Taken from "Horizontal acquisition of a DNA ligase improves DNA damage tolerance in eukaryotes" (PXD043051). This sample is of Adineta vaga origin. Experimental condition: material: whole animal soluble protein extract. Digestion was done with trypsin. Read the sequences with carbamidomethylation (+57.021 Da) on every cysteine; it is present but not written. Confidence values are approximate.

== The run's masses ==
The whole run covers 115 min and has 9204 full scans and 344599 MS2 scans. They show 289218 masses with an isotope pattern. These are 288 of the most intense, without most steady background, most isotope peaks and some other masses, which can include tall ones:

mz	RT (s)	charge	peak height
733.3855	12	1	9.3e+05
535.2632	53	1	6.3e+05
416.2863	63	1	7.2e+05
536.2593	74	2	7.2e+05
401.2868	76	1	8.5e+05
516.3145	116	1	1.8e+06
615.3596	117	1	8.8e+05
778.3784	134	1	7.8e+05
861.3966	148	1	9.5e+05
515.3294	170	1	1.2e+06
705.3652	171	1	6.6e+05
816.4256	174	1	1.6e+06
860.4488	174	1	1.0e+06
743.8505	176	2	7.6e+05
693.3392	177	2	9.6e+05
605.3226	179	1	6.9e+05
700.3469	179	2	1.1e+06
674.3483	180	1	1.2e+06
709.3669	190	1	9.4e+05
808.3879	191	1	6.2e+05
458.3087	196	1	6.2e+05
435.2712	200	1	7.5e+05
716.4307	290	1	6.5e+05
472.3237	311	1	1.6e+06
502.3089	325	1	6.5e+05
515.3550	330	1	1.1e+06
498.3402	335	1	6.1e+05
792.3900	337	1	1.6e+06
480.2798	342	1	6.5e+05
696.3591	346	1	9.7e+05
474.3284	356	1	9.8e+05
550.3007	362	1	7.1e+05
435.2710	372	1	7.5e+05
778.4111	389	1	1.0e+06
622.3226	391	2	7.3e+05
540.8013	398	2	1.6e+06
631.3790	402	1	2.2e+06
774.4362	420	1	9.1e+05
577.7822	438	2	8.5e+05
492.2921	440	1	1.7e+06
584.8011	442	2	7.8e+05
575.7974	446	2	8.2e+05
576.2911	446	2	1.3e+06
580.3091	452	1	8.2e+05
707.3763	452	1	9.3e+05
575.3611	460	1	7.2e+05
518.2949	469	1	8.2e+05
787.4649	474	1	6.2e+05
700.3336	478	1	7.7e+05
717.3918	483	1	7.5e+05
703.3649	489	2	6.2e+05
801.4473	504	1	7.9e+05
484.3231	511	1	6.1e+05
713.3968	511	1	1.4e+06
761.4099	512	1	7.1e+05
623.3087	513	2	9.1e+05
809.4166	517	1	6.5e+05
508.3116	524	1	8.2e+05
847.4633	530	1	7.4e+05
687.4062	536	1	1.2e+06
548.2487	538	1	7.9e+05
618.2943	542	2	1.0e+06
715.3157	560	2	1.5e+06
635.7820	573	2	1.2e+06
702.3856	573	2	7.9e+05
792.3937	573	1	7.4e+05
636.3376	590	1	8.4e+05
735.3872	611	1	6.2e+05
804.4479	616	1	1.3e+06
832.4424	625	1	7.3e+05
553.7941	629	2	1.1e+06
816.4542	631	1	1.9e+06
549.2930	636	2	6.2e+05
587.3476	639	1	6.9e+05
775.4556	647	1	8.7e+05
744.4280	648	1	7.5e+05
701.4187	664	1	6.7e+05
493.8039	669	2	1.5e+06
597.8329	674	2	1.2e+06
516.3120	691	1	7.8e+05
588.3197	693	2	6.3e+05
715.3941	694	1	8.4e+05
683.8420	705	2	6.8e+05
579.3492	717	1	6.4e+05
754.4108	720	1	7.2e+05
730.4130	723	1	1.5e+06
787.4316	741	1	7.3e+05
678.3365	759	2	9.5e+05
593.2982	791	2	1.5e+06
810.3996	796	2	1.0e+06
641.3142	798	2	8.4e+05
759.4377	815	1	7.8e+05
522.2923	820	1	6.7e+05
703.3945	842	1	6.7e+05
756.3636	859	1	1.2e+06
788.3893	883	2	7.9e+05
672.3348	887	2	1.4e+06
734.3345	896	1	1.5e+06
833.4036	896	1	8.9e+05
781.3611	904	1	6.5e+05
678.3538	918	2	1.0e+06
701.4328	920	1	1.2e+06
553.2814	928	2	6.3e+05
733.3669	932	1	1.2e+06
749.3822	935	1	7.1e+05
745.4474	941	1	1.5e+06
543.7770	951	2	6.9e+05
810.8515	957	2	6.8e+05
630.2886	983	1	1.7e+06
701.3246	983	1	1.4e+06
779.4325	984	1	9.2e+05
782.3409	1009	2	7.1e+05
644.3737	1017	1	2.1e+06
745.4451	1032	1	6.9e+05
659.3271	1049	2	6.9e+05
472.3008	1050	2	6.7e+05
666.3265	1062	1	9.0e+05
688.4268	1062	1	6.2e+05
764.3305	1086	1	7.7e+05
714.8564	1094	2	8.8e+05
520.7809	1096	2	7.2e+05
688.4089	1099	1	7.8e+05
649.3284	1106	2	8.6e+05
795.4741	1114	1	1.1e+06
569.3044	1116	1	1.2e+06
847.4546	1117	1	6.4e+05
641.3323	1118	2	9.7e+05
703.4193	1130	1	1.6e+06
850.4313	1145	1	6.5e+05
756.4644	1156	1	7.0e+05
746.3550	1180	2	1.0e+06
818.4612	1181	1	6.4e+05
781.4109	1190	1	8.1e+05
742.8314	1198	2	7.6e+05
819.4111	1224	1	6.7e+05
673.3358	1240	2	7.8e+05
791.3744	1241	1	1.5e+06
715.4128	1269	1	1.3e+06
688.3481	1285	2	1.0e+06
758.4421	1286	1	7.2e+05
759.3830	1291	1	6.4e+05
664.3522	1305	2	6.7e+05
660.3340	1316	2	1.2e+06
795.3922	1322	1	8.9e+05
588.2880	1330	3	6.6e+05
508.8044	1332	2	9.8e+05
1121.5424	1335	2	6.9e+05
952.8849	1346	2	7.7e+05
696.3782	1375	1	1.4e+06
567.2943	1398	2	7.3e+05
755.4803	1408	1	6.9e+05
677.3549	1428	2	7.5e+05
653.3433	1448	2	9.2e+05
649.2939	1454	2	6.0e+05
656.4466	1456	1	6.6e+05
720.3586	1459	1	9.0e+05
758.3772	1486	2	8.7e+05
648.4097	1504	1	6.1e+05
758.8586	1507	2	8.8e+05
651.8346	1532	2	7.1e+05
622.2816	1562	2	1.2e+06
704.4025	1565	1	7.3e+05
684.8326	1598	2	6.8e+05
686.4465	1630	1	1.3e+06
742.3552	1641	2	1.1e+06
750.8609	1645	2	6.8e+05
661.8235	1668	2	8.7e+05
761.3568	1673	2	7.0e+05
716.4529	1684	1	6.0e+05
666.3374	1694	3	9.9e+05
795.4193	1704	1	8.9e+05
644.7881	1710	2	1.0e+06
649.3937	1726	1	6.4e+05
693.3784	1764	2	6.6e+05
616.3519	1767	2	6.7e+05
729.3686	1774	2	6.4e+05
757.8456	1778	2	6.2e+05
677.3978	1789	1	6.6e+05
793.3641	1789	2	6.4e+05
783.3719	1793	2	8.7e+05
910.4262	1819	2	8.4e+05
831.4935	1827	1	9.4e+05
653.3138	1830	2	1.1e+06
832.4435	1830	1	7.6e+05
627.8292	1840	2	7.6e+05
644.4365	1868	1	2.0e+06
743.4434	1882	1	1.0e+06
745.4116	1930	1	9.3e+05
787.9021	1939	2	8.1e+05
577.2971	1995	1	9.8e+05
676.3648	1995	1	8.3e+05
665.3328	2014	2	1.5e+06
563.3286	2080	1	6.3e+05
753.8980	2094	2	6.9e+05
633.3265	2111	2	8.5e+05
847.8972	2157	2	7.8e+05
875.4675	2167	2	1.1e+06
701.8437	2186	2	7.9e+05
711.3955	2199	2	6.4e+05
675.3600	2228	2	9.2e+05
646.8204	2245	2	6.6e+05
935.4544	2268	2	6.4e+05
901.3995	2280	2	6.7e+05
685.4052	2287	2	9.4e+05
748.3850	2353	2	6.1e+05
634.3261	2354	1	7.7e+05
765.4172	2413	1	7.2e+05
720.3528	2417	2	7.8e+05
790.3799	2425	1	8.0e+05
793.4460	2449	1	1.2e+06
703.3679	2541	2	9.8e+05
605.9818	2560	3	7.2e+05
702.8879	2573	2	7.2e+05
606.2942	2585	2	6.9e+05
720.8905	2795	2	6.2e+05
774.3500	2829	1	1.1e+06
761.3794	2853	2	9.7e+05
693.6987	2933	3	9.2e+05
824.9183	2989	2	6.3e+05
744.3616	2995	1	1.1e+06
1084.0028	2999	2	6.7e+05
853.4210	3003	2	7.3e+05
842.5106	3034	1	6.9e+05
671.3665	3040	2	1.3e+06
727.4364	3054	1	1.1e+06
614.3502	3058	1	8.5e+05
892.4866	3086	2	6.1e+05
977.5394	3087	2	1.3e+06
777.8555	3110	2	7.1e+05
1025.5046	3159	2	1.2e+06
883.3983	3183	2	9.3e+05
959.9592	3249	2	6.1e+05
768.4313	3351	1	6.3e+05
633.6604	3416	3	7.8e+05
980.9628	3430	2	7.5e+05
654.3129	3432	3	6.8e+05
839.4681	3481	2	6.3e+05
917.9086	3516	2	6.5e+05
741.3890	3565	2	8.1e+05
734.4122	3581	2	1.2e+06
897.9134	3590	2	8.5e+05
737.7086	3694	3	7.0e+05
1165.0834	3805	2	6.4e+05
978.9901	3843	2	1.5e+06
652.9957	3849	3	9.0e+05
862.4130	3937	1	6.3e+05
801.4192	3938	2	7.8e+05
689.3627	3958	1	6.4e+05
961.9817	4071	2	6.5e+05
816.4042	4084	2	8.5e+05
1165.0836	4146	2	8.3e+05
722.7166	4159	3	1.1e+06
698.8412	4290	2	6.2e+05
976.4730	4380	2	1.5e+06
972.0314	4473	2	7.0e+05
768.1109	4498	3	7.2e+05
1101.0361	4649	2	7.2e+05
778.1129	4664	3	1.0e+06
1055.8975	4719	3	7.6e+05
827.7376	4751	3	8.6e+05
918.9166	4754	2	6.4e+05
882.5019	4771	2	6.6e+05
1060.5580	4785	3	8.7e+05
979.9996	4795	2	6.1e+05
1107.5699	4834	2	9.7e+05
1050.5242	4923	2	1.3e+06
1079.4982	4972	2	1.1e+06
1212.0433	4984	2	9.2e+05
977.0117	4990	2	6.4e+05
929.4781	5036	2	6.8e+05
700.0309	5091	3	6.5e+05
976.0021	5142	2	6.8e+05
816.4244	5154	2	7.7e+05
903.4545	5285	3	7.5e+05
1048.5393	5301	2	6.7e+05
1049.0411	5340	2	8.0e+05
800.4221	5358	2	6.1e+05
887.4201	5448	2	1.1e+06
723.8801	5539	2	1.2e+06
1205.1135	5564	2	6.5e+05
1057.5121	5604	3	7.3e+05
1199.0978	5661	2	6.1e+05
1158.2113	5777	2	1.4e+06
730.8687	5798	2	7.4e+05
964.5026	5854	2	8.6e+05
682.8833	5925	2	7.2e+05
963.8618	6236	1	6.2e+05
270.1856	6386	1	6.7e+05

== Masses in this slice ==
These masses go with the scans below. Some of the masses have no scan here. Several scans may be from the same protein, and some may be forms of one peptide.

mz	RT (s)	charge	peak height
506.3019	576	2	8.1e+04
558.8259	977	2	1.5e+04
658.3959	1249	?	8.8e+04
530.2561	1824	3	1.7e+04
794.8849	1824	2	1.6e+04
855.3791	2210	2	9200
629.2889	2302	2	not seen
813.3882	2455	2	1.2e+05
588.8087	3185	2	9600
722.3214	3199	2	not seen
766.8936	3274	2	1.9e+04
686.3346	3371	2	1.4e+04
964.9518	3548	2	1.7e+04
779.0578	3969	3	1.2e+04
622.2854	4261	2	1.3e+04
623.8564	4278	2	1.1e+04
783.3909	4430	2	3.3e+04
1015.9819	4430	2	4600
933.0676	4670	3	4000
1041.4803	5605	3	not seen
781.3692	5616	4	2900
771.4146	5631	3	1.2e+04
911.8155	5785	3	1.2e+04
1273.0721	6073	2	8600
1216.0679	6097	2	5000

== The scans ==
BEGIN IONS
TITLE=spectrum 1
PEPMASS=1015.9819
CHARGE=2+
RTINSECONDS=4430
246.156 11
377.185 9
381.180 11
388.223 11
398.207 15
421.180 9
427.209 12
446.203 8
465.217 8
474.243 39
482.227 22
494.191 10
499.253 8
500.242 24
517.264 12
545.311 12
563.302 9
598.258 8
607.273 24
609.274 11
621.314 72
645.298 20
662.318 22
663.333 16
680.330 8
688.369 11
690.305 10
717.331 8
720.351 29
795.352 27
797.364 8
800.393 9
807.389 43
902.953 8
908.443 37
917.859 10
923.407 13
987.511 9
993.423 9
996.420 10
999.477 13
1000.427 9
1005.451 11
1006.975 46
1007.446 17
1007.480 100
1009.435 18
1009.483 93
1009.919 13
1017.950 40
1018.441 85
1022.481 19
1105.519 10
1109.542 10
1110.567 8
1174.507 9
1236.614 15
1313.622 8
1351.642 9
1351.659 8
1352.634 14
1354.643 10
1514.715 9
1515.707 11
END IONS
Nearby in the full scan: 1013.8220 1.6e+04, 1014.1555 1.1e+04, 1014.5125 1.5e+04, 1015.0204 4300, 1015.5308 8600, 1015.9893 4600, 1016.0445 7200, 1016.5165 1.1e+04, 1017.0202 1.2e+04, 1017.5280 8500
Ions assigned: 246.16 [y2], 398.21 [b4-H2O], 474.24 [y4], 499.25 [b5-H2O], 500.24 [b5-NH3], 517.26 [b5], 621.31 [y5], 662.32 [b6-H2O], 680.33 [b6], 795.35 [b7], 807.39 [y6], 908.44 [y7], 923.41 [b8], 1005.45 [b9-NH3], 1006.98 [parent-H2O(2+)], 1007.48 [parent-NH3(2+)], 1009.48 [y8], 1022.48 [b9], 1105.52 [b10-H2O], 1236.61 [y10], 1351.64 [y11], 1352.63 [y11 M+1], 1514.72 [y12], 1515.71 [y12 M+1]
Best hit: QSSITYDQVTTWFNNAR - 0.99

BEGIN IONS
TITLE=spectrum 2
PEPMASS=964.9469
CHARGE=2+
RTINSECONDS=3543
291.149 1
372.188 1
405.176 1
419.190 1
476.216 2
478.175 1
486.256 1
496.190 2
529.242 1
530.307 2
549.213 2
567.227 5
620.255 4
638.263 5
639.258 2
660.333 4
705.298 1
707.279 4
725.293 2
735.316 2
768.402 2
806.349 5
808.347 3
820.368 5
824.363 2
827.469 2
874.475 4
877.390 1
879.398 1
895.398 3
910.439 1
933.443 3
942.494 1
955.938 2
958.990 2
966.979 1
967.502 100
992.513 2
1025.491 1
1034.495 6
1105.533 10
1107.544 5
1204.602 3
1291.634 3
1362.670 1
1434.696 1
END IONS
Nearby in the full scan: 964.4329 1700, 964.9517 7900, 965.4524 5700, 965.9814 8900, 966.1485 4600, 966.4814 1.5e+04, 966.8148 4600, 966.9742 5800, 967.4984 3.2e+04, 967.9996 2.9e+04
Ions assigned: 419.19 [y3], 478.18 [b4-H2O], 496.19 [b4], 549.21 [b5-H2O], 567.23 [b5], 620.26 [b6-H2O], 638.26 [b6], 660.33 [y5], 707.28 [b7-H2O], 725.29 [b7], 806.35 [b8-H2O], 820.37 [y6], 824.36 [b8], 877.39 [b9-H2O], 895.40 [b9], 933.44 [y7], 955.94 [parent-H2O(2+)], 1034.50 [y8], 1105.53 [y9], 1204.60 [y10], 1291.63 [y11], 1362.67 [y12]
Best hit: ATYCAASVATLCQLEDR - 0.99

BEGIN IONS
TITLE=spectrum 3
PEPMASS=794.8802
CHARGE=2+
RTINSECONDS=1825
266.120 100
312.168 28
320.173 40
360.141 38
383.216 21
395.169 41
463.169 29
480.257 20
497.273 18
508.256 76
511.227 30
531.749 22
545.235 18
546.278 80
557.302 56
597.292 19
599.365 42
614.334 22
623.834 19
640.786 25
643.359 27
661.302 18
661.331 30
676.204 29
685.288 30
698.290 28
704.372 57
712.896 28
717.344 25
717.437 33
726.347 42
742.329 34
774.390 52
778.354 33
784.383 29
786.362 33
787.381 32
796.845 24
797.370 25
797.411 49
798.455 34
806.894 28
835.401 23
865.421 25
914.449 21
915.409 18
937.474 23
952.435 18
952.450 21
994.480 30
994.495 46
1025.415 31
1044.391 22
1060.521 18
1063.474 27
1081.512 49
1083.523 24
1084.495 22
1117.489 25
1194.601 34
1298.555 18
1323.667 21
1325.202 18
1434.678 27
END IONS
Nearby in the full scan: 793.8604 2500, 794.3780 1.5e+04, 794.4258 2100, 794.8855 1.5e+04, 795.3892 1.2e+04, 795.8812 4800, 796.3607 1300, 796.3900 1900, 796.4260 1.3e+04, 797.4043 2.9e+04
Ions assigned: 266.12 [b2], 383.22 [y3], 395.17 [b3], 480.26 [a4], 508.26 [b4], 546.28 [y4], 661.30 [y5], 717.34 [y12-H2O(2+)], 726.35 [y12(2+)], 774.39 [y6], 786.36 [parent-NH3(2+)], 797.37 [b7-H2O], 994.48 [y8], 1081.51 [y9], 1194.60 [y10], 1434.68 [y12-NH3]
Best hit: HQEISGYIDYAHR - 0.99

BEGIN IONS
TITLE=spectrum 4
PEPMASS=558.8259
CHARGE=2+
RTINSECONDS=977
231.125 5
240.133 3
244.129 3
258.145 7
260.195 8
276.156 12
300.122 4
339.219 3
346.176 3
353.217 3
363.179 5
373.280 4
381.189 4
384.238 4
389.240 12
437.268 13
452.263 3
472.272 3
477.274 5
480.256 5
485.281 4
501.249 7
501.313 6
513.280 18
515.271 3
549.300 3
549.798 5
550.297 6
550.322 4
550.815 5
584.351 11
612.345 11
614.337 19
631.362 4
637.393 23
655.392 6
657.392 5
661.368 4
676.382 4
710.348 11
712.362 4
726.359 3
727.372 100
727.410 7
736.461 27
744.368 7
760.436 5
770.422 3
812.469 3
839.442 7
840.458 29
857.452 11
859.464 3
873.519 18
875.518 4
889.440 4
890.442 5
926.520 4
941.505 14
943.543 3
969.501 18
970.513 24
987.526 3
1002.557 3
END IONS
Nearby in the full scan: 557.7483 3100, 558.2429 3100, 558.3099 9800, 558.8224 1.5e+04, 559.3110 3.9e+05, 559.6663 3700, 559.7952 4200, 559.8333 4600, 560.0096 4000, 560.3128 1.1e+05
Ions assigned: 244.13 [b2], 260.20 [y2], 363.18 [b3-H2O], 373.28 [y3], 381.19 [b3], 437.27 [y7(2+)], 452.26 [a4], 477.27 [internal VTYL], 480.26 [b4], 501.25 [internal HVTY], 501.31 [y8(2+)], 637.39 [y5], 726.36 [b6-H2O], 736.46 [y6], 744.37 [b6], 839.44 [b7-H2O], 857.45 [b7], 873.52 [y7]
Best hit: DKHVTYLLK - 0.99

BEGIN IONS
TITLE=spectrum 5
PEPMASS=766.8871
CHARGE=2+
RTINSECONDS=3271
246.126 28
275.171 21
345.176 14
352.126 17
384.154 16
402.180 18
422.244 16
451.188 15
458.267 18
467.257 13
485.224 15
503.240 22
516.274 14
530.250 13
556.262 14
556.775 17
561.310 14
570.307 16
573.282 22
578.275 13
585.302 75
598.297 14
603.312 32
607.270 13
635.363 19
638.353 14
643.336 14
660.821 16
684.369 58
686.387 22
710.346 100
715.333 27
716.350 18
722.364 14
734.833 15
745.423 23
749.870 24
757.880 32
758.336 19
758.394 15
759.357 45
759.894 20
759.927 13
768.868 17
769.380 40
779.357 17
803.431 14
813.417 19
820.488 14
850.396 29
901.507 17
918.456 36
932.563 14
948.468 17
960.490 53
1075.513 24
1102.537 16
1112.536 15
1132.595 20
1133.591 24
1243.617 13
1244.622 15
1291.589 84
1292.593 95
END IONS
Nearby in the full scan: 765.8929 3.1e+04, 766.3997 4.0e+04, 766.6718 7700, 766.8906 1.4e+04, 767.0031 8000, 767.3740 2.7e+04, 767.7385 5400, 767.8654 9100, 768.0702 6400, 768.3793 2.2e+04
Ions assigned: 275.17 [y3], 345.18 [internal KSE], 422.24 [y4], 458.27 [b4], 556.26 [b9(2+)], 573.28 [b5], 585.30 [y5], 684.37 [y6], 710.35 [y12(2+)], 757.88 [parent-H2O(2+)], 813.42 [y7], 948.47 [b8], 960.49 [y8], 1075.51 [y9], 1291.59 [y11], 1292.59 [y11 M+1]
Best hit: LKSEDFEVYFAGK - 0.99

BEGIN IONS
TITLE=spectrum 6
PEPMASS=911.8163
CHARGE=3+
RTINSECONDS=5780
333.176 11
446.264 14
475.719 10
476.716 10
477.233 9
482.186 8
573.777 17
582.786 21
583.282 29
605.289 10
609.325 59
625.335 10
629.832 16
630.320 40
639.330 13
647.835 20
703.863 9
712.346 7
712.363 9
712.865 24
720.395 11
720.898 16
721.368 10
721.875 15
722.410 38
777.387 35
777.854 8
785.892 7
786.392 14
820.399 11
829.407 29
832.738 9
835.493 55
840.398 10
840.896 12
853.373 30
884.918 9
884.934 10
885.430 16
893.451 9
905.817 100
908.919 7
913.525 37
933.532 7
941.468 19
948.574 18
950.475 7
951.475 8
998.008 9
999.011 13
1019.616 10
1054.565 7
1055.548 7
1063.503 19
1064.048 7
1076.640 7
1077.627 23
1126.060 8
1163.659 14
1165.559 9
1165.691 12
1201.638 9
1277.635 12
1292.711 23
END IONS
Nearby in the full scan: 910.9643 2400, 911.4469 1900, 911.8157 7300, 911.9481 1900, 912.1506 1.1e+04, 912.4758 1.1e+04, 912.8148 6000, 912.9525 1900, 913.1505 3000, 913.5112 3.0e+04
Ions assigned: 333.18 [y3], 446.26 [y4], 477.23 [internal SIFE], 609.33 [y5], 712.35 [b13-H2O(2+)], 720.40 [y13(2+)], 720.90 [y13(2+) M+1], 722.41 [y6], 835.49 [y7], 948.57 [y8], 1019.62 [y9], 1076.64 [y10], 1163.66 [y11], 1292.71 [y12]
Best hit: EPNGDDKQPISIFESGAILIYLADK - 0.90

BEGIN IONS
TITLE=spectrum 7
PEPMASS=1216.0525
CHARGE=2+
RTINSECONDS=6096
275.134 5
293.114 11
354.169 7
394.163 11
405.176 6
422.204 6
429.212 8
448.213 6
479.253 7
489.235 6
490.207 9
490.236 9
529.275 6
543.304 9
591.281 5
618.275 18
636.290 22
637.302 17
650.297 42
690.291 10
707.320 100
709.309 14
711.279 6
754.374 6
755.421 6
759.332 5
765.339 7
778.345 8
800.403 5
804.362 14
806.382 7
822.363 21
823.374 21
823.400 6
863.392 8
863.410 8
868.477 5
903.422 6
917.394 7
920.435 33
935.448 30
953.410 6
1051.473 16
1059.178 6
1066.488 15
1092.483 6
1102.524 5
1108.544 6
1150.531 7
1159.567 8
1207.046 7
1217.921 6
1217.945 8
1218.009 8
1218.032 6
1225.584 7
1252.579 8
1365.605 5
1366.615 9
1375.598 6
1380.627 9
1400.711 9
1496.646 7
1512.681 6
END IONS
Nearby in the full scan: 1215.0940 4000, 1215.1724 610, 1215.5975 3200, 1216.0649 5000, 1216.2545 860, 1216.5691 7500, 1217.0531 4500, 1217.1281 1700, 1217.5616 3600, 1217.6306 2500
Ions assigned: 275.13 [y3], 293.11 [b2], 394.16 [b3], 405.18 [y4-NH3], 422.20 [y4], 429.21 [internal LEW], 489.24 [b4-H2O], 618.28 [b5-H2O], 636.29 [b5], 650.30 [y6], 690.29 [y7-NH3], 707.32 [y7], 804.36 [b6-H2O], 806.38 [y8], 822.36 [b6], 863.41 [y9], 920.44 [y10], 935.45 [b7], 1051.47 [y11], 1066.49 [b8], 1207.05 [parent-H2O(2+)], 1252.58 [b9], 1365.61 [y13], 1366.62 [y13 M+1], 1380.63 [b10], 1496.65 [y14]
Best hit: YETLEWLMWQMGGVGPMFGQA - 0.85 or YETIEWLMWQMGGVGPMFGQA - 0.15

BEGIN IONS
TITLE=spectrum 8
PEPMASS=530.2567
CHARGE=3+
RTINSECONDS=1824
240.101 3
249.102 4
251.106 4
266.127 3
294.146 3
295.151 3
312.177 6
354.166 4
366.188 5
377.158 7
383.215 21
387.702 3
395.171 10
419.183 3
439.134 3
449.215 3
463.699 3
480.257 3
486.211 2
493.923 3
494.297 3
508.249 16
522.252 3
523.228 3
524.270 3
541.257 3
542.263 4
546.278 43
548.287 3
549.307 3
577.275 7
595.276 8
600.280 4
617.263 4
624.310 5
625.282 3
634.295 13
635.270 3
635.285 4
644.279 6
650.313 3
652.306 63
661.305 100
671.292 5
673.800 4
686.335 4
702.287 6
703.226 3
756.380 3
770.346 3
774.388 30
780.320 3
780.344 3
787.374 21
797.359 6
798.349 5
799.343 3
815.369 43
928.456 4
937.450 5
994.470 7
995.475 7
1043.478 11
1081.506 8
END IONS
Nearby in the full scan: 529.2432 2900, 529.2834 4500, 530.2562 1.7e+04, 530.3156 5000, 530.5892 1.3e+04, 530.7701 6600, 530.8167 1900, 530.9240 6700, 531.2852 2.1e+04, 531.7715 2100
Same neutral mass as scan 3, at another charge and at about the same time. Shared peaks include that scan's b3, b4, y3, y4, y5, y6, y8 and y9.
Ions assigned: 249.10 [b2-NH3], 266.13 [b2], 295.15 [y2-NH3], 312.18 [y2], 366.19 [y3-NH3], 377.16 [b3-H2O], 383.22 [y3], 387.70 [y6(2+)], 395.17 [b3], 480.26 [a4], 508.25 [b4], 522.25 [b9(2+)], 541.26 [y9(2+)], 546.28 [y4], 577.28 [b5-H2O], 595.28 [b5], 624.31 [a6], 634.30 [b6-H2O], 635.29 [b6-NH3], 644.28 [y5-NH3], 652.31 [b6], 661.31 [y5], 756.38 [y6-H2O], 774.39 [y6], 787.37 [a7], 797.36 [b7-H2O], 798.35 [b7-NH3], 815.37 [b7], 928.46 [b8], 937.45 [y7], 994.47 [y8], 995.48 [y8 M+1], 1043.48 [b9], 1081.51 [y9]
Best hit: HQEISGYIDYAHR - 0.99

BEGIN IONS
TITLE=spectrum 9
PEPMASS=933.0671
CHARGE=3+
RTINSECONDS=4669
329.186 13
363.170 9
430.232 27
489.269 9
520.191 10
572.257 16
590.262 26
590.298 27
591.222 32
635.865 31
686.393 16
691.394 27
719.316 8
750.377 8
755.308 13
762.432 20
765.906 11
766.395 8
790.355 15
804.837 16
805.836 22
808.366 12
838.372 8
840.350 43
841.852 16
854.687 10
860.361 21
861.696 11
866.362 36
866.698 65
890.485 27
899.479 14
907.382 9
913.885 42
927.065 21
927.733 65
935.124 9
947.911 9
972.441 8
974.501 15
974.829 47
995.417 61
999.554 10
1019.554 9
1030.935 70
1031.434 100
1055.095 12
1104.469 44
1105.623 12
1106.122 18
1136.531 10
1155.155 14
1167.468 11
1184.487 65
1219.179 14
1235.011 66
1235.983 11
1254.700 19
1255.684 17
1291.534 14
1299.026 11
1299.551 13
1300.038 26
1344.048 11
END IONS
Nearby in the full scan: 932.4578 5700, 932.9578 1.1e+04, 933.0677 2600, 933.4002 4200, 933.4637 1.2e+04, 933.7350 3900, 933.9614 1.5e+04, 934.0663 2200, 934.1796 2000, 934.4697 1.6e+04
Ions assigned: 329.19 [b3], 430.23 [b4], 489.27 [y5], 572.26 [b5-H2O], 590.26 [b5], 719.32 [b6-H2O], 750.38 [y8], 790.36 [b7-H2O], 804.84 [y15(2+)], 808.37 [b7], 840.35 [y16(2+)], 866.36 [y23(3+)], 866.70 [y23(3+) M+1], 913.89 [y17(2+)], 927.07 [parent-H2O(3+)], 995.42 [y18(2+)], 1030.94 [y19(2+)], 1031.43 [y19(2+) M+1], 1104.47 [y20(2+)], 1184.49 [y21(2+)], 1235.01 [y22(2+)], 1299.03 [y23(2+)]
Best hit: SIQTCFAYFANDFDDDHGGFGTSPK - 0.90

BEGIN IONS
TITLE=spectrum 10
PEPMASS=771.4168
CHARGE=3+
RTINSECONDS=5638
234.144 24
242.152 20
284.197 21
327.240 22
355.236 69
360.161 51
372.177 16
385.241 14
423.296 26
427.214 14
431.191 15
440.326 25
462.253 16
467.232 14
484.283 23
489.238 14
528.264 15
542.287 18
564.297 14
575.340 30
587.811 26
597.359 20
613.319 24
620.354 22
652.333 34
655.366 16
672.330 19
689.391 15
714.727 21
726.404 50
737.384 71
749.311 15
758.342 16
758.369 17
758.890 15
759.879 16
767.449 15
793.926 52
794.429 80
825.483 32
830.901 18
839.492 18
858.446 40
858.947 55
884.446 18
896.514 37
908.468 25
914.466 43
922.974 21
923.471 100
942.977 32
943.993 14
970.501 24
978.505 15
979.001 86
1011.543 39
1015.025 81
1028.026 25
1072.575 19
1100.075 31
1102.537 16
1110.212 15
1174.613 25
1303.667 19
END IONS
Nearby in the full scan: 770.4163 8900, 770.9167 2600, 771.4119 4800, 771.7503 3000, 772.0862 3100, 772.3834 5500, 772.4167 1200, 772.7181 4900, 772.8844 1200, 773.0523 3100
Ions assigned: 234.14 [y2], 242.15 [internal GIA], 284.20 [b3], 327.24 [a4], 355.24 [b4], 372.18 [internal LEE], 462.25 [y4], 575.34 [y5], 587.81 [y10(2+)], 597.36 [b6], 652.33 [y11(2+)], 726.40 [b7], 737.38 [y13(2+)], 793.93 [y14(2+)], 794.43 [y14(2+) M+1], 825.48 [y7], 839.49 [b8], 858.45 [y15(2+)], 858.95 [y15(2+) M+1], 896.51 [b9], 914.47 [y16-NH3(2+)], 922.97 [y16(2+)], 970.50 [y17-H2O(2+)], 1011.54 [y9], 1015.03 [y18(2+)], 1100.08 [y20(2+)], 1174.61 [y10], 1303.67 [y11]
Best hit: IGIALEELGLEYDAHLIDISK - 0.99

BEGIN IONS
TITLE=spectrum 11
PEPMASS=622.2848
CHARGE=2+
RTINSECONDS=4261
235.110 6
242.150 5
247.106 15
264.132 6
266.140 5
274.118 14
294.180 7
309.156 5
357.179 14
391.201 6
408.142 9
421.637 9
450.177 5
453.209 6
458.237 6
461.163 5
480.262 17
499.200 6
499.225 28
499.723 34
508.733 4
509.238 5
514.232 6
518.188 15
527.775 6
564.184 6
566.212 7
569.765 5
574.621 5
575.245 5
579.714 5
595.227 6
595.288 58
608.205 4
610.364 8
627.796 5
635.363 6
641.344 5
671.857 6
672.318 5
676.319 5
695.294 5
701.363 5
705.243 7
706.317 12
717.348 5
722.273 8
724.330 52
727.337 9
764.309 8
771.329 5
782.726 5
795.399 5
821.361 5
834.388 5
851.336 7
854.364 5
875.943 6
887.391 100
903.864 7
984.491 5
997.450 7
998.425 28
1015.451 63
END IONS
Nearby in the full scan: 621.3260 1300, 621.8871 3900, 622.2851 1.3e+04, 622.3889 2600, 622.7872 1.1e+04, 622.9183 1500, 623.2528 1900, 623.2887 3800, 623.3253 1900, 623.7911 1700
Ions assigned: 242.15 [internal IQ], 294.18 [y2], 357.18 [b3], 408.14 [internal YED], 480.26 [y3], 499.23 [y7-H2O(2+)], 499.72 [y7-H2O(2+) M+1], 595.29 [y4], 706.32 [y5-H2O], 724.33 [y5], 764.31 [b6], 887.39 [y6], 997.45 [y7-H2O], 998.43 [y7-NH3], 1015.45 [y7]
Best hit: DIQYEDWFK - 0.99

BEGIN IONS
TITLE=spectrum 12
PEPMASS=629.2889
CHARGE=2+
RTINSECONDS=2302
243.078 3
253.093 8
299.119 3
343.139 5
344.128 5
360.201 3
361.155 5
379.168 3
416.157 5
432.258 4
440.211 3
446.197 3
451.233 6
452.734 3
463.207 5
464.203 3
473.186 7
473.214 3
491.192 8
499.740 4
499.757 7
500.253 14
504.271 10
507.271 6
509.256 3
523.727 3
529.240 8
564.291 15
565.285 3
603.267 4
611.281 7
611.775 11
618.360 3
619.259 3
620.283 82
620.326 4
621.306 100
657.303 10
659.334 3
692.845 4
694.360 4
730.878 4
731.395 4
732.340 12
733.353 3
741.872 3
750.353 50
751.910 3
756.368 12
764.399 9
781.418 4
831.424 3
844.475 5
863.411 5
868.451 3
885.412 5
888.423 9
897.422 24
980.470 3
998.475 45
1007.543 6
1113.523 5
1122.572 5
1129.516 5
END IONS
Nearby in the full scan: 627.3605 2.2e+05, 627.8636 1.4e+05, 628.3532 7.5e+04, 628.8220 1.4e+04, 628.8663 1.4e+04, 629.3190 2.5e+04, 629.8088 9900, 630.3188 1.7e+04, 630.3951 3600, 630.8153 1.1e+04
Ions assigned: 243.08 [b2-NH3], 343.14 [b3-H2O], 344.13 [b3-NH3], 360.20 [y3], 361.16 [b3], 440.21 [y8-H2O(2+)], 491.19 [b4-NH3], 499.74 [y9(2+)], 507.27 [y4], 564.29 [y5], 619.26 [b5-H2O], 620.28 [parent-H2O(2+)], 621.31 [y6], 732.34 [y7-H2O], 750.35 [y7], 897.42 [y8], 980.47 [y9-H2O], 998.48 [y9], 1129.52 [y10]
Best hit: QMTFEGGFQGR - 0.99

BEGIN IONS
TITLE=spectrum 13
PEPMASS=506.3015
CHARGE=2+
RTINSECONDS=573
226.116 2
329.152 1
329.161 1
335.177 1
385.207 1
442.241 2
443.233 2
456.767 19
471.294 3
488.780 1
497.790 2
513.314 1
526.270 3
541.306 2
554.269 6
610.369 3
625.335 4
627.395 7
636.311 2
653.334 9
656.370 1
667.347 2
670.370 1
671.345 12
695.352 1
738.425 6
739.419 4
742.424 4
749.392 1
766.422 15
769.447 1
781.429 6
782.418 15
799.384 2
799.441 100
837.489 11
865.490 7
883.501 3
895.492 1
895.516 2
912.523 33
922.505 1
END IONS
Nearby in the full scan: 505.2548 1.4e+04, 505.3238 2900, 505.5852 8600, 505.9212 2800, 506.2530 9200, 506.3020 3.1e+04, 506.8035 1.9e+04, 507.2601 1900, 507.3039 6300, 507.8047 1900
Ions assigned: 385.21 [b4], 442.24 [internal IGDR], 456.77 [y8(2+)], 471.29 [y4], 497.79 [parent-NH3(2+)], 513.31 [a5], 541.31 [b5], 610.37 [y5-NH3], 627.40 [y5], 738.43 [a7], 742.42 [y6], 749.39 [b7-NH3], 766.42 [b7], 781.43 [y7-H2O], 782.42 [y7-NH3], 799.44 [y7], 837.49 [a8], 865.49 [b8], 895.49 [y8-NH3], 912.52 [y8]
Best hit: VIGDRPQVK - 0.99

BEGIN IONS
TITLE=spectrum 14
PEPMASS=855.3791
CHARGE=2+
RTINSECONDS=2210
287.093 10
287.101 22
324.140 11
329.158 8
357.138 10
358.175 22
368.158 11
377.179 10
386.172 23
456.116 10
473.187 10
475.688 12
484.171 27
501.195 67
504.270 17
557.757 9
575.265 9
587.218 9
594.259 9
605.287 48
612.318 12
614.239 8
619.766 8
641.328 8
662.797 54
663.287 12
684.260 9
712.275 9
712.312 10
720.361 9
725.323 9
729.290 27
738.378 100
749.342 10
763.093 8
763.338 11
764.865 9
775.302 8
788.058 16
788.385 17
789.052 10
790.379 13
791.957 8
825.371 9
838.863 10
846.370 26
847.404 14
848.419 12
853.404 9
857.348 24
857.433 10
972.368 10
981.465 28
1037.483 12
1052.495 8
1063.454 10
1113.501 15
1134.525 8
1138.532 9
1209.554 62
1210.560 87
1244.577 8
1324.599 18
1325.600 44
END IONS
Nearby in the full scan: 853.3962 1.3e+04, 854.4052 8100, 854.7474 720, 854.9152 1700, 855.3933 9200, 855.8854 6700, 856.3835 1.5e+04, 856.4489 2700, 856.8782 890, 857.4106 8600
Ions assigned: 287.10 [b3], 358.18 [a4], 368.16 [b4-H2O], 386.17 [b4], 484.17 [b5-NH3], 501.20 [b5], 504.27 [y4], 605.29 [y10(2+)], 641.33 [y5], 662.80 [y11(2+)], 712.28 [b7-NH3], 720.36 [y6-H2O], 729.29 [b7], 738.38 [y6], 846.37 [parent-H2O(2+)], 853.40 [y7], 857.35 [b8], 972.37 [b9], 981.47 [y8], 1209.55 [y10], 1210.56 [y10 M+1], 1324.60 [y11]
Best hit: N(+0.98)GNVDPMQDPHDELK - 0.90 or NGN(+0.98)VDPMQDPHDELK - 0.05

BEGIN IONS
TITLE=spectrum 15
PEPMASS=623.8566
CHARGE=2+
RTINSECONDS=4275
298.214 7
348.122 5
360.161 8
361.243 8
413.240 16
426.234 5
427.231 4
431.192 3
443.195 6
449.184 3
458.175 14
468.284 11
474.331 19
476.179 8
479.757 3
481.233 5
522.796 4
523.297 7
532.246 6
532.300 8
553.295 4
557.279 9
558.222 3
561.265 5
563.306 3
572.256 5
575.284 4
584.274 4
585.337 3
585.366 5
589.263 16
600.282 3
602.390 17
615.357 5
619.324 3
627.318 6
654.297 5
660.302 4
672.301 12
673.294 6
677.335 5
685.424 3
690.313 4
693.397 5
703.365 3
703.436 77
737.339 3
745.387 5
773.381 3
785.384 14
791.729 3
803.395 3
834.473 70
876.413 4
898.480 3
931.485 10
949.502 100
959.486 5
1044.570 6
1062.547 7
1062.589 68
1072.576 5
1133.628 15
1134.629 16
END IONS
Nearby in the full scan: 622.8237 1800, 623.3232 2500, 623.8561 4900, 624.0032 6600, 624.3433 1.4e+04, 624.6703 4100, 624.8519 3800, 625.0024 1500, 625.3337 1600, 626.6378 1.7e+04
Ions assigned: 298.21 [b3], 348.12 [internal DMT], 360.16 [internal IDM], 361.24 [y3], 413.24 [b4], 474.33 [y4], 476.18 [internal DMTQ], 522.80 [y9-H2O(2+)], 585.37 [y5-NH3], 602.39 [y5], 627.32 [b6-H2O], 685.42 [y6-H2O], 703.44 [y6], 773.38 [b7], 834.47 [y7], 931.49 [y8-H2O], 949.50 [y8], 1044.57 [y9-H2O], 1062.59 [y9], 1133.63 [y10], 1134.63 [y10 M+1]
Best hit: LAIDMTQLTLK - 0.99

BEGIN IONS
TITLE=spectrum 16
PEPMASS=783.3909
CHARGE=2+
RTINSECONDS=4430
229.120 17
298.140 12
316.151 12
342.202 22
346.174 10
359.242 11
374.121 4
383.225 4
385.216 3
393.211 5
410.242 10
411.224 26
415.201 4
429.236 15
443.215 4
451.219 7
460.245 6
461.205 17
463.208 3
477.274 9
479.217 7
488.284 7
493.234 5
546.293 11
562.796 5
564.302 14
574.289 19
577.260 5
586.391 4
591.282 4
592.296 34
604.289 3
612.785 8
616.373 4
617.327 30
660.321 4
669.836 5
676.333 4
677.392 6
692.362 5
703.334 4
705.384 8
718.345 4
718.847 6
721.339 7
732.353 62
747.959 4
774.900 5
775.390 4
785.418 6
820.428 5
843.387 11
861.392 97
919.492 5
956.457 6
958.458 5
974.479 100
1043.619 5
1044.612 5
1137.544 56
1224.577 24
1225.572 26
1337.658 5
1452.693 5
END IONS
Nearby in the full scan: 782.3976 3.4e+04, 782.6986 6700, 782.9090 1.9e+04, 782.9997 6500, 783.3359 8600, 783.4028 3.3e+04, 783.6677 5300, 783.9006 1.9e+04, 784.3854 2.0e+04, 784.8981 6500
Ions assigned: 229.12 [b2], 298.14 [internal DLS-H2O], 316.15 [internal DLS], 342.20 [b3], 359.24 [y3], 374.12 [internal EDE], 411.22 [b4-H2O], 429.24 [b4], 443.22 [internal EELA], 477.27 [internal LSYL], 479.22 [internal DLSY], 488.28 [y4], 564.30 [a5], 574.29 [b5-H2O], 592.30 [b5], 612.79 [y10(2+)], 617.33 [y5], 660.32 [y11-H2O(2+)], 677.39 [a6], 705.38 [b6], 718.35 [y12-NH3(2+)], 718.85 [y12-NH3(2+) M+1], 732.35 [y6], 843.39 [y7-H2O], 861.39 [y7], 956.46 [y8-H2O], 974.48 [y8], 1137.54 [y9], 1224.58 [y10], 1225.57 [y10 M+1], 1337.66 [y11], 1452.69 [y12]
Best hit: IDLSYLEDEELAR - 0.50 or LDLSYLEDEELAR - 0.50

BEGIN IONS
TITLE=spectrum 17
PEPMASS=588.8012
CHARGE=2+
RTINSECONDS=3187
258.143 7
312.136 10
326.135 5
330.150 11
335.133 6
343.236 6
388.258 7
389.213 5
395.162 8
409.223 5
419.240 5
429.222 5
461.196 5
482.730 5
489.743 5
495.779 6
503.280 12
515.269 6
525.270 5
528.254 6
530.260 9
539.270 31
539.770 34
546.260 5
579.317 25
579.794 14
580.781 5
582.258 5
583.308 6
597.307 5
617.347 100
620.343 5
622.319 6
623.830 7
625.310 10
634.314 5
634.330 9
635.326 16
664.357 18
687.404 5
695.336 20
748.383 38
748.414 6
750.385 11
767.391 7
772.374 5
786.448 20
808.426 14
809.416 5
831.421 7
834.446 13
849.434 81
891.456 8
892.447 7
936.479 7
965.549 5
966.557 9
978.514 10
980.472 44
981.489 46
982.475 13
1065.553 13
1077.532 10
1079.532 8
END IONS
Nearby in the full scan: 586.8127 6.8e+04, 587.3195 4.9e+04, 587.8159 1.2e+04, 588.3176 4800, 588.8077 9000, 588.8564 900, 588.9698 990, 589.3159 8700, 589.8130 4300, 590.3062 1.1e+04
Ions assigned: 330.15 [internal PMT], 419.24 [y3], 429.22 [b4], 530.26 [y9-H2O(2+)], 539.27 [y9(2+)], 539.77 [y9(2+) M+1], 579.79 [parent-H2O(2+)], 617.35 [y5], 748.38 [y6], 831.42 [y7-H2O], 849.43 [y7], 980.47 [y8], 1077.53 [y9]
Best hit: VPMTMPTMIR - 0.99

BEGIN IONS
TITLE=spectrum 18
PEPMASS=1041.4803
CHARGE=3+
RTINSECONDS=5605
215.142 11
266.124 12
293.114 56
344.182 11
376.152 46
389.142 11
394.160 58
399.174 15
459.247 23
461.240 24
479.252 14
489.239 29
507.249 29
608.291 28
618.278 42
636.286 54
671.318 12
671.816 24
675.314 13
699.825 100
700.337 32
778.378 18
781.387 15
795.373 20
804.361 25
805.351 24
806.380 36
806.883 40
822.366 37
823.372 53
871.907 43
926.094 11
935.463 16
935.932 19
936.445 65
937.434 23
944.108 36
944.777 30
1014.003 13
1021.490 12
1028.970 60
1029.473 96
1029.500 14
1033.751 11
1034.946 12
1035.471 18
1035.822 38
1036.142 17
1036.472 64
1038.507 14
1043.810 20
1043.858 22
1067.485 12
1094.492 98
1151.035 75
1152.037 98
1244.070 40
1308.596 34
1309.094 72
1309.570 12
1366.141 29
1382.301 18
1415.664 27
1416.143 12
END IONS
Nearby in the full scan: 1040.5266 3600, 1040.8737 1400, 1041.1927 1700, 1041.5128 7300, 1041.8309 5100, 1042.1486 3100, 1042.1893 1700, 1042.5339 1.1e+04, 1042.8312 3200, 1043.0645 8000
Compared with scan 7, the neutral mass is about 691.33 Da heavier. The peaks in common include that scan's b2, b3, b5, b6 and b7.
Ions assigned: 293.11 [b2], 344.18 [internal ETL], 376.15 [b3-H2O], 394.16 [b3], 459.25 [y3], 479.25 [a4], 489.24 [b4-H2O], 507.25 [b4], 608.29 [a5], 618.28 [b5-H2O], 636.29 [b5], 671.32 [y11(2+)], 699.83 [y12(2+)], 781.39 [y6], 804.36 [b6-H2O], 806.38 [y15(2+)], 806.88 [y15(2+) M+1], 822.37 [b6], 871.91 [y16(2+)], 935.46 [b7], 935.93 [y17(2+)], 944.11 [y24(3+)], 1028.97 [y18(2+)], 1029.47 [y18(2+) M+1], 1035.47 [parent-H2O(3+)], 1094.49 [y19(2+)], 1151.04 [y20(2+)], 1244.07 [y21(2+)], 1308.60 [y22(2+)], 1309.09 [y22(2+) M+1], 1415.66 [y24(2+)]
Best hit: YETLEWLMWQMGGVGPMFGQANHFHR - 0.99

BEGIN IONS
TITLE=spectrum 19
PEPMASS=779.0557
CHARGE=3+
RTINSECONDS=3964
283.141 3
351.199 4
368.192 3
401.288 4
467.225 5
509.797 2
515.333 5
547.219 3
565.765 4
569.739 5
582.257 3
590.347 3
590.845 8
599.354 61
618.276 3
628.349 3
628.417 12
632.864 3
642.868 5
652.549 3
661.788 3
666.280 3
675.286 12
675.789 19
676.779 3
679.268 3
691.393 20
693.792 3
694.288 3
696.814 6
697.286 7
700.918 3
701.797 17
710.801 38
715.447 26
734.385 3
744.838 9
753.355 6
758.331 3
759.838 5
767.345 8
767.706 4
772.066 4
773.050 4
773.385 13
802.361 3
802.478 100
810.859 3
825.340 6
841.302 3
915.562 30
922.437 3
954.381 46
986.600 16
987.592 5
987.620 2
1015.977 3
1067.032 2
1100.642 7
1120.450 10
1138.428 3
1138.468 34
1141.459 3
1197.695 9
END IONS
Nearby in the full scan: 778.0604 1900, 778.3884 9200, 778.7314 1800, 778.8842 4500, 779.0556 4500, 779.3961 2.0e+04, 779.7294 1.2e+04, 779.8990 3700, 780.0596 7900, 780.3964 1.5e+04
Ions assigned: nothing assigned
Best hit: unidentified

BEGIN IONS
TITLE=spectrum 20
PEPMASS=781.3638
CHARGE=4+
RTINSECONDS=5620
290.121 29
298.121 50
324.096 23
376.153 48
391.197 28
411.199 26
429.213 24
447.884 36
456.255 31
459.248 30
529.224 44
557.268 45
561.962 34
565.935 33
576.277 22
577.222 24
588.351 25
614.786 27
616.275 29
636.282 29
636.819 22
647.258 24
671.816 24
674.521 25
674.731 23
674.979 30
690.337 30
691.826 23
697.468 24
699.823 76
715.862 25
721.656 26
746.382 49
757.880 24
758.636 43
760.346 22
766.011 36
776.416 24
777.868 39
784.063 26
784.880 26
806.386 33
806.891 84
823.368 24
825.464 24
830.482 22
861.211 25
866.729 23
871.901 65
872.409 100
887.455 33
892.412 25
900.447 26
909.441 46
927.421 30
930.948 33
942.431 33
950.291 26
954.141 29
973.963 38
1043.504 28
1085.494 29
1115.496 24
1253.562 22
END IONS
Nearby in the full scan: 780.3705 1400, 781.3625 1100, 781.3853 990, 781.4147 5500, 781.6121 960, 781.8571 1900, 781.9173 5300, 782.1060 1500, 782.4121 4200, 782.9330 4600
Same neutral mass as scan 18, in a different charge state and at about the same time. Recurring here: scan 18's b5, y3, y12(2+), y15(2+) and y16(2+).
Ions assigned: 376.15 [b3-H2O], 391.20 [y6(2+)], 411.20 [internal LEW-H2O], 429.21 [internal LEW], 447.88 [y11(3+)], 459.25 [y3], 557.27 [y9(2+)], 577.22 [internal MWQM], 636.28 [b5], 699.82 [y12(2+)], 777.87 [y14(2+)], 806.39 [y15(2+)], 871.90 [y16(2+)], 872.41 [y16(2+) M+1], 892.41 [y7-NH3], 909.44 [y7], 927.42 [y17-NH3(2+)]
Best hit: YETLEWLMWQMGGVGPMFGQANHFHR - 0.90

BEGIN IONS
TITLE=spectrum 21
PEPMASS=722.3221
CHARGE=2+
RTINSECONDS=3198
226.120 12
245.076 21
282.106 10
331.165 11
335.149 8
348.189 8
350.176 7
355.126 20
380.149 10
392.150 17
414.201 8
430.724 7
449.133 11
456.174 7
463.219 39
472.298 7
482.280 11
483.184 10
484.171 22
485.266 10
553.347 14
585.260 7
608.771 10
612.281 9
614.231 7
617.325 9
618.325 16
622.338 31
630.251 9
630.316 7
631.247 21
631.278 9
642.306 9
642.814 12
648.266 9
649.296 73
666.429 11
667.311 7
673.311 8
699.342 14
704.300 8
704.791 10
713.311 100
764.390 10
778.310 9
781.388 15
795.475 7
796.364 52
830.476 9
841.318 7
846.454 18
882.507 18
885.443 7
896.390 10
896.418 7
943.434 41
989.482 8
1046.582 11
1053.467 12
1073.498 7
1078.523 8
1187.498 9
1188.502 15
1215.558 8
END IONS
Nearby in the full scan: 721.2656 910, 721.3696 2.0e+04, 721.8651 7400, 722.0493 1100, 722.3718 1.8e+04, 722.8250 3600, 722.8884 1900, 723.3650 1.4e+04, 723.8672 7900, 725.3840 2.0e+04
Ions assigned: 245.08 [internal DE], 331.17 [y3-NH3], 348.19 [y3], 355.13 [b3-NH3], 463.22 [y4], 483.18 [b4-H2O], 484.17 [b4-NH3], 630.25 [b5-H2O], 648.27 [b5], 649.30 [y5], 713.31 [parent-H2O(2+)], 778.31 [b6-NH3], 796.36 [y6], 943.43 [y7], 1187.50 [y9]
Best hit: QQDEFFWDSNK - 0.90

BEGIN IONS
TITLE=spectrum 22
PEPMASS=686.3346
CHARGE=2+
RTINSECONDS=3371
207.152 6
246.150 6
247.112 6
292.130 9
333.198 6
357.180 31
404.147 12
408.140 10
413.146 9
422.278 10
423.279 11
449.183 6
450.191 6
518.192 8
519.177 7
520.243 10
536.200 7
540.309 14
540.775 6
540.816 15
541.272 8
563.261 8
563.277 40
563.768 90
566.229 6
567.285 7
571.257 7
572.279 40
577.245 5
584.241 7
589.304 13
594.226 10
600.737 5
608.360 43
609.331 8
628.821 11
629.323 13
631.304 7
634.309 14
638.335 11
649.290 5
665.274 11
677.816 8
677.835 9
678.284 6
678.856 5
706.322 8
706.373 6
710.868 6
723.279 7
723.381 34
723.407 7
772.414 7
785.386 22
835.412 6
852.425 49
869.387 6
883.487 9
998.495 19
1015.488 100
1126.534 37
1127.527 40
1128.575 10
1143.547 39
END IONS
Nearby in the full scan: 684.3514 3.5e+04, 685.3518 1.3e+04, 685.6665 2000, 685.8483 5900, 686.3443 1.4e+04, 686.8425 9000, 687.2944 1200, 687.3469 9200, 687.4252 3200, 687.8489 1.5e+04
Against scan 11, the neutral mass is about 128.10 Da heavier. Shared peaks include scan 11's b3. Shifted by that mass: that scan's y2 to 422.28 (y3 here), y3 to 608.36 (y4 here), y4 to 723.38 (y5 here), y5 to 852.43 (y6 here), y6 to 1015.49 (y7 here).
Ions assigned: 292.13 [internal QY], 357.18 [b3], 408.14 [internal YED], 422.28 [y3], 449.18 [internal DWF], 520.24 [b4], 536.20 [internal QYED], 563.28 [y8-H2O(2+)], 563.77 [y8-NH3(2+)], 572.28 [y8(2+)], 608.36 [y4], 628.82 [y9(2+)], 629.32 [y9(2+) M+1], 649.29 [b5], 677.82 [parent-NH3(2+)], 723.38 [y5], 835.41 [y6-NH3], 852.43 [y6], 1015.49 [y7], 1126.53 [y8-NH3], 1127.53 [y8-NH3 M+1], 1143.55 [y8]
Best hit: DIQYEDWFKK - 0.99

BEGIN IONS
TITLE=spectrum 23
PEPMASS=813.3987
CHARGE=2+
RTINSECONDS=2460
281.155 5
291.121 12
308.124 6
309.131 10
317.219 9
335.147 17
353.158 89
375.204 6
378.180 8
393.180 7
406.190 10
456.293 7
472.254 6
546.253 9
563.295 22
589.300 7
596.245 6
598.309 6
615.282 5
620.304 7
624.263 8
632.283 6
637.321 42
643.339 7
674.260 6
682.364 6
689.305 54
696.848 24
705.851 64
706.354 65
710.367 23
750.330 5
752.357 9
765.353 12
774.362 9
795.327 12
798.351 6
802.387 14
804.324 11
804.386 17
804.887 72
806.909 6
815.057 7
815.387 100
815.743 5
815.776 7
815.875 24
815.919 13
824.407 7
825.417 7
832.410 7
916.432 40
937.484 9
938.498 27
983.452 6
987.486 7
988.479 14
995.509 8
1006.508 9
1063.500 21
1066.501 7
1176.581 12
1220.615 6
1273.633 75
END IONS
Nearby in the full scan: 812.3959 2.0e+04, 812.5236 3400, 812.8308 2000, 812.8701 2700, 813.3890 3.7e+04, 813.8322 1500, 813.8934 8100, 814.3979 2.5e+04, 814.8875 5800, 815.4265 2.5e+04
Ions assigned: 335.15 [b3-H2O], 353.16 [b3], 375.20 [internal LFN], 393.18 [y7-NH3(2+)], 406.19 [y3], 472.25 [internal PLFN], 563.30 [b5], 632.28 [y5], 637.32 [y11(2+)], 682.36 [a6], 689.31 [y6], 696.85 [y12-H2O(2+)], 705.85 [y12(2+)], 706.35 [y12(2+) M+1], 710.37 [b6], 802.39 [y7], 804.39 [parent-H2O(2+)], 804.89 [parent-NH3(2+)], 824.41 [b7], 825.42 [b7 M+1], 916.43 [y8], 937.48 [b8], 1063.50 [y9], 1176.58 [y10], 1220.62 [b11], 1273.63 [y11]
Best hit: NTHPLFNIGPECAR - 0.99

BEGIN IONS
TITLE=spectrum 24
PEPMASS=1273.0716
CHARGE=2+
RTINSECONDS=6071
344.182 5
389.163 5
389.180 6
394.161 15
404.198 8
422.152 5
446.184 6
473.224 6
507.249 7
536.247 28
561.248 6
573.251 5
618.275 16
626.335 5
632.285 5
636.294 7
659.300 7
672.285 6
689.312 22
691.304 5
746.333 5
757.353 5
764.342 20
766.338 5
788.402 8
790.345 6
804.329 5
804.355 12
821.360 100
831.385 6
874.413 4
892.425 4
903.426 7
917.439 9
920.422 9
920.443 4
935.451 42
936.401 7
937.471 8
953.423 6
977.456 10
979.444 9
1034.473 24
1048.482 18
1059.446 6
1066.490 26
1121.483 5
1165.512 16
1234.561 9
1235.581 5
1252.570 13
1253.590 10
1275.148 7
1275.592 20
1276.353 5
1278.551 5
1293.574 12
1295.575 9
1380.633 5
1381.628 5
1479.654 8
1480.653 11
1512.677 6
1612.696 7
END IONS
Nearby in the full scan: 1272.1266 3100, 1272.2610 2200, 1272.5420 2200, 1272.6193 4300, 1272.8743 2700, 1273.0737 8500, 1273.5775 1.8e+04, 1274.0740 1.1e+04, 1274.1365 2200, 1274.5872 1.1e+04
Against scan 7, the neutral mass is about 114.04 Da heavier. Recurring here: that scan's b3, b5, b7, b8, b9 and b10. Shifted by that mass: scan 7's y3 to 389.18 (y4 here), y4 to 536.25 (y5 here), y6 to 764.34 (y7 here), y7 to 821.36 (y8 here), y8 to 920.42 (y9 here).
Ions assigned: 344.18 [internal ETL], 389.18 [y4], 394.16 [b3], 446.18 [internal MWQ], 473.22 [internal ETLE], 507.25 [b4], 536.25 [y5], 561.25 [internal PMFGQ], 618.28 [b5-H2O], 632.29 [internal PMFGQA], 636.29 [b5], 764.34 [y7], 804.33 [y8-NH3], 804.36 [b6-H2O], 821.36 [y8], 917.44 [b7-H2O], 920.42 [y9], 935.45 [b7], 977.46 [y10], 1034.47 [y11], 1048.48 [b8-H2O], 1066.49 [b8], 1165.51 [y12], 1234.56 [b9-H2O], 1252.57 [b9], 1293.57 [y13], 1380.63 [b10], 1381.63 [b10 M+1], 1479.65 [y14], 1480.65 [y14 M+1]
Best hit: YETLEWLMWQMGGVGPMFGQAN - 0.85 or YETIEWLMWQMGGVGPMFGQAN - 0.15

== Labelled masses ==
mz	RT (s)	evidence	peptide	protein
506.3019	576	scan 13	VIGDRPQVK	Protein farnesyltransferase subunit beta (A0A813TDG4)
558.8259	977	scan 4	DKHVTYLLK	a variant or close relative of Protein farnesyltransferase subunit beta (A0A813TDG4)
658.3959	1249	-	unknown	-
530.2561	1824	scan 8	HQEISGYIDYAHR	Cilia- and flagella-associated protein 299 (A0A814HRU5)
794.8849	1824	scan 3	HQEISGYIDYAHR	Cilia- and flagella-associated protein 299 (A0A814HRU5)
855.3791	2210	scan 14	N(+0.98)GNVDPMQDPHDELK (site uncertain)	Protein farnesyltransferase subunit beta (A0A813TDG4)
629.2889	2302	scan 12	QMTFEGGFQGR	Protein farnesyltransferase subunit beta (A0A813TDG4)
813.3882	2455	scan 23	NTHPLFNIGPECAR	Protein farnesyltransferase subunit beta (A0A813TDG4)
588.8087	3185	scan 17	VPMTMPTMIR	Protein farnesyltransferase subunit beta (A0A813TDG4)
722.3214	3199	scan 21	QQDEFFWDSNK	Protein farnesyltransferase subunit beta (A0A813TDG4)
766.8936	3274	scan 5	LKSEDFEVYFAGK	Cilia- and flagella-associated protein 299 (A0A814HRU5)
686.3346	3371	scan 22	DIQYEDWFKK	Protein farnesyltransferase subunit beta (A0A813TDG4)
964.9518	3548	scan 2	ATYCAASVATLCQLEDR	Protein farnesyltransferase subunit beta (A0A813TDG4)
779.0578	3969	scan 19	unknown	-
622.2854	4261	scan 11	DIQYEDWFK	Protein farnesyltransferase subunit beta (A0A813TDG4)
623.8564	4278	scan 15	LAIDMTQLTLK	Protein farnesyltransferase subunit beta (A0A813TDG4)
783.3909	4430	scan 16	IDLSYLEDEELAR (I or L uncertain)	Cilia- and flagella-associated protein 299 (A0A814HRU5)
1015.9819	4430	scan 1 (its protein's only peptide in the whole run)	QSSITYDQVTTWFNNAR	Uncharacterized protein (A0A813QK68) (rests on one peptide)
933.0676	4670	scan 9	SIQTCFAYFANDFDDDHGGFGTSPK	Protein farnesyltransferase subunit beta (A0A813TDG4)
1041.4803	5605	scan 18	YETLEWLMWQMGGVGPMFGQANHFHR	Protein farnesyltransferase subunit beta (A0A813TDG4)
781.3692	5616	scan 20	YETLEWLMWQMGGVGPMFGQANHFHR	Protein farnesyltransferase subunit beta (A0A813TDG4)
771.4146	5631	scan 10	IGIALEELGLEYDAHLIDISK	Protein farnesyltransferase subunit beta (A0A813TDG4)
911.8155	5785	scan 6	EPNGDDKQPISIFESGAILIYLADK	a variant or close relative of Protein farnesyltransferase subunit beta (A0A813TDG4)
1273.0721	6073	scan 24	YETLEWLMWQMGGVGPMFGQAN	Protein farnesyltransferase subunit beta (A0A813TDG4)
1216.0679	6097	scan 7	YETLEWLMWQMGGVGPMFGQA	Protein farnesyltransferase subunit beta (A0A813TDG4)

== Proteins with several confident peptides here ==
- Scans 2, 4, 6, 7, 9, 10, 11, 12, 13, 14, 15, 17, 18, 20, 21, 22, 23 and 24: 17 peptides of Protein farnesyltransferase subunit beta (XAT740_LOCUS3563, A0A813TDG4, Adineta ricciae) or of its close relatives.
- Scans 3, 5, 8 and 16: 3 peptides of Cilia- and flagella-associated protein 299 (EDS130_LOCUS15568, A0A814HRU5, Adineta ricciae). These scans cover residues 29-41 and 121-146 of its 232 residues.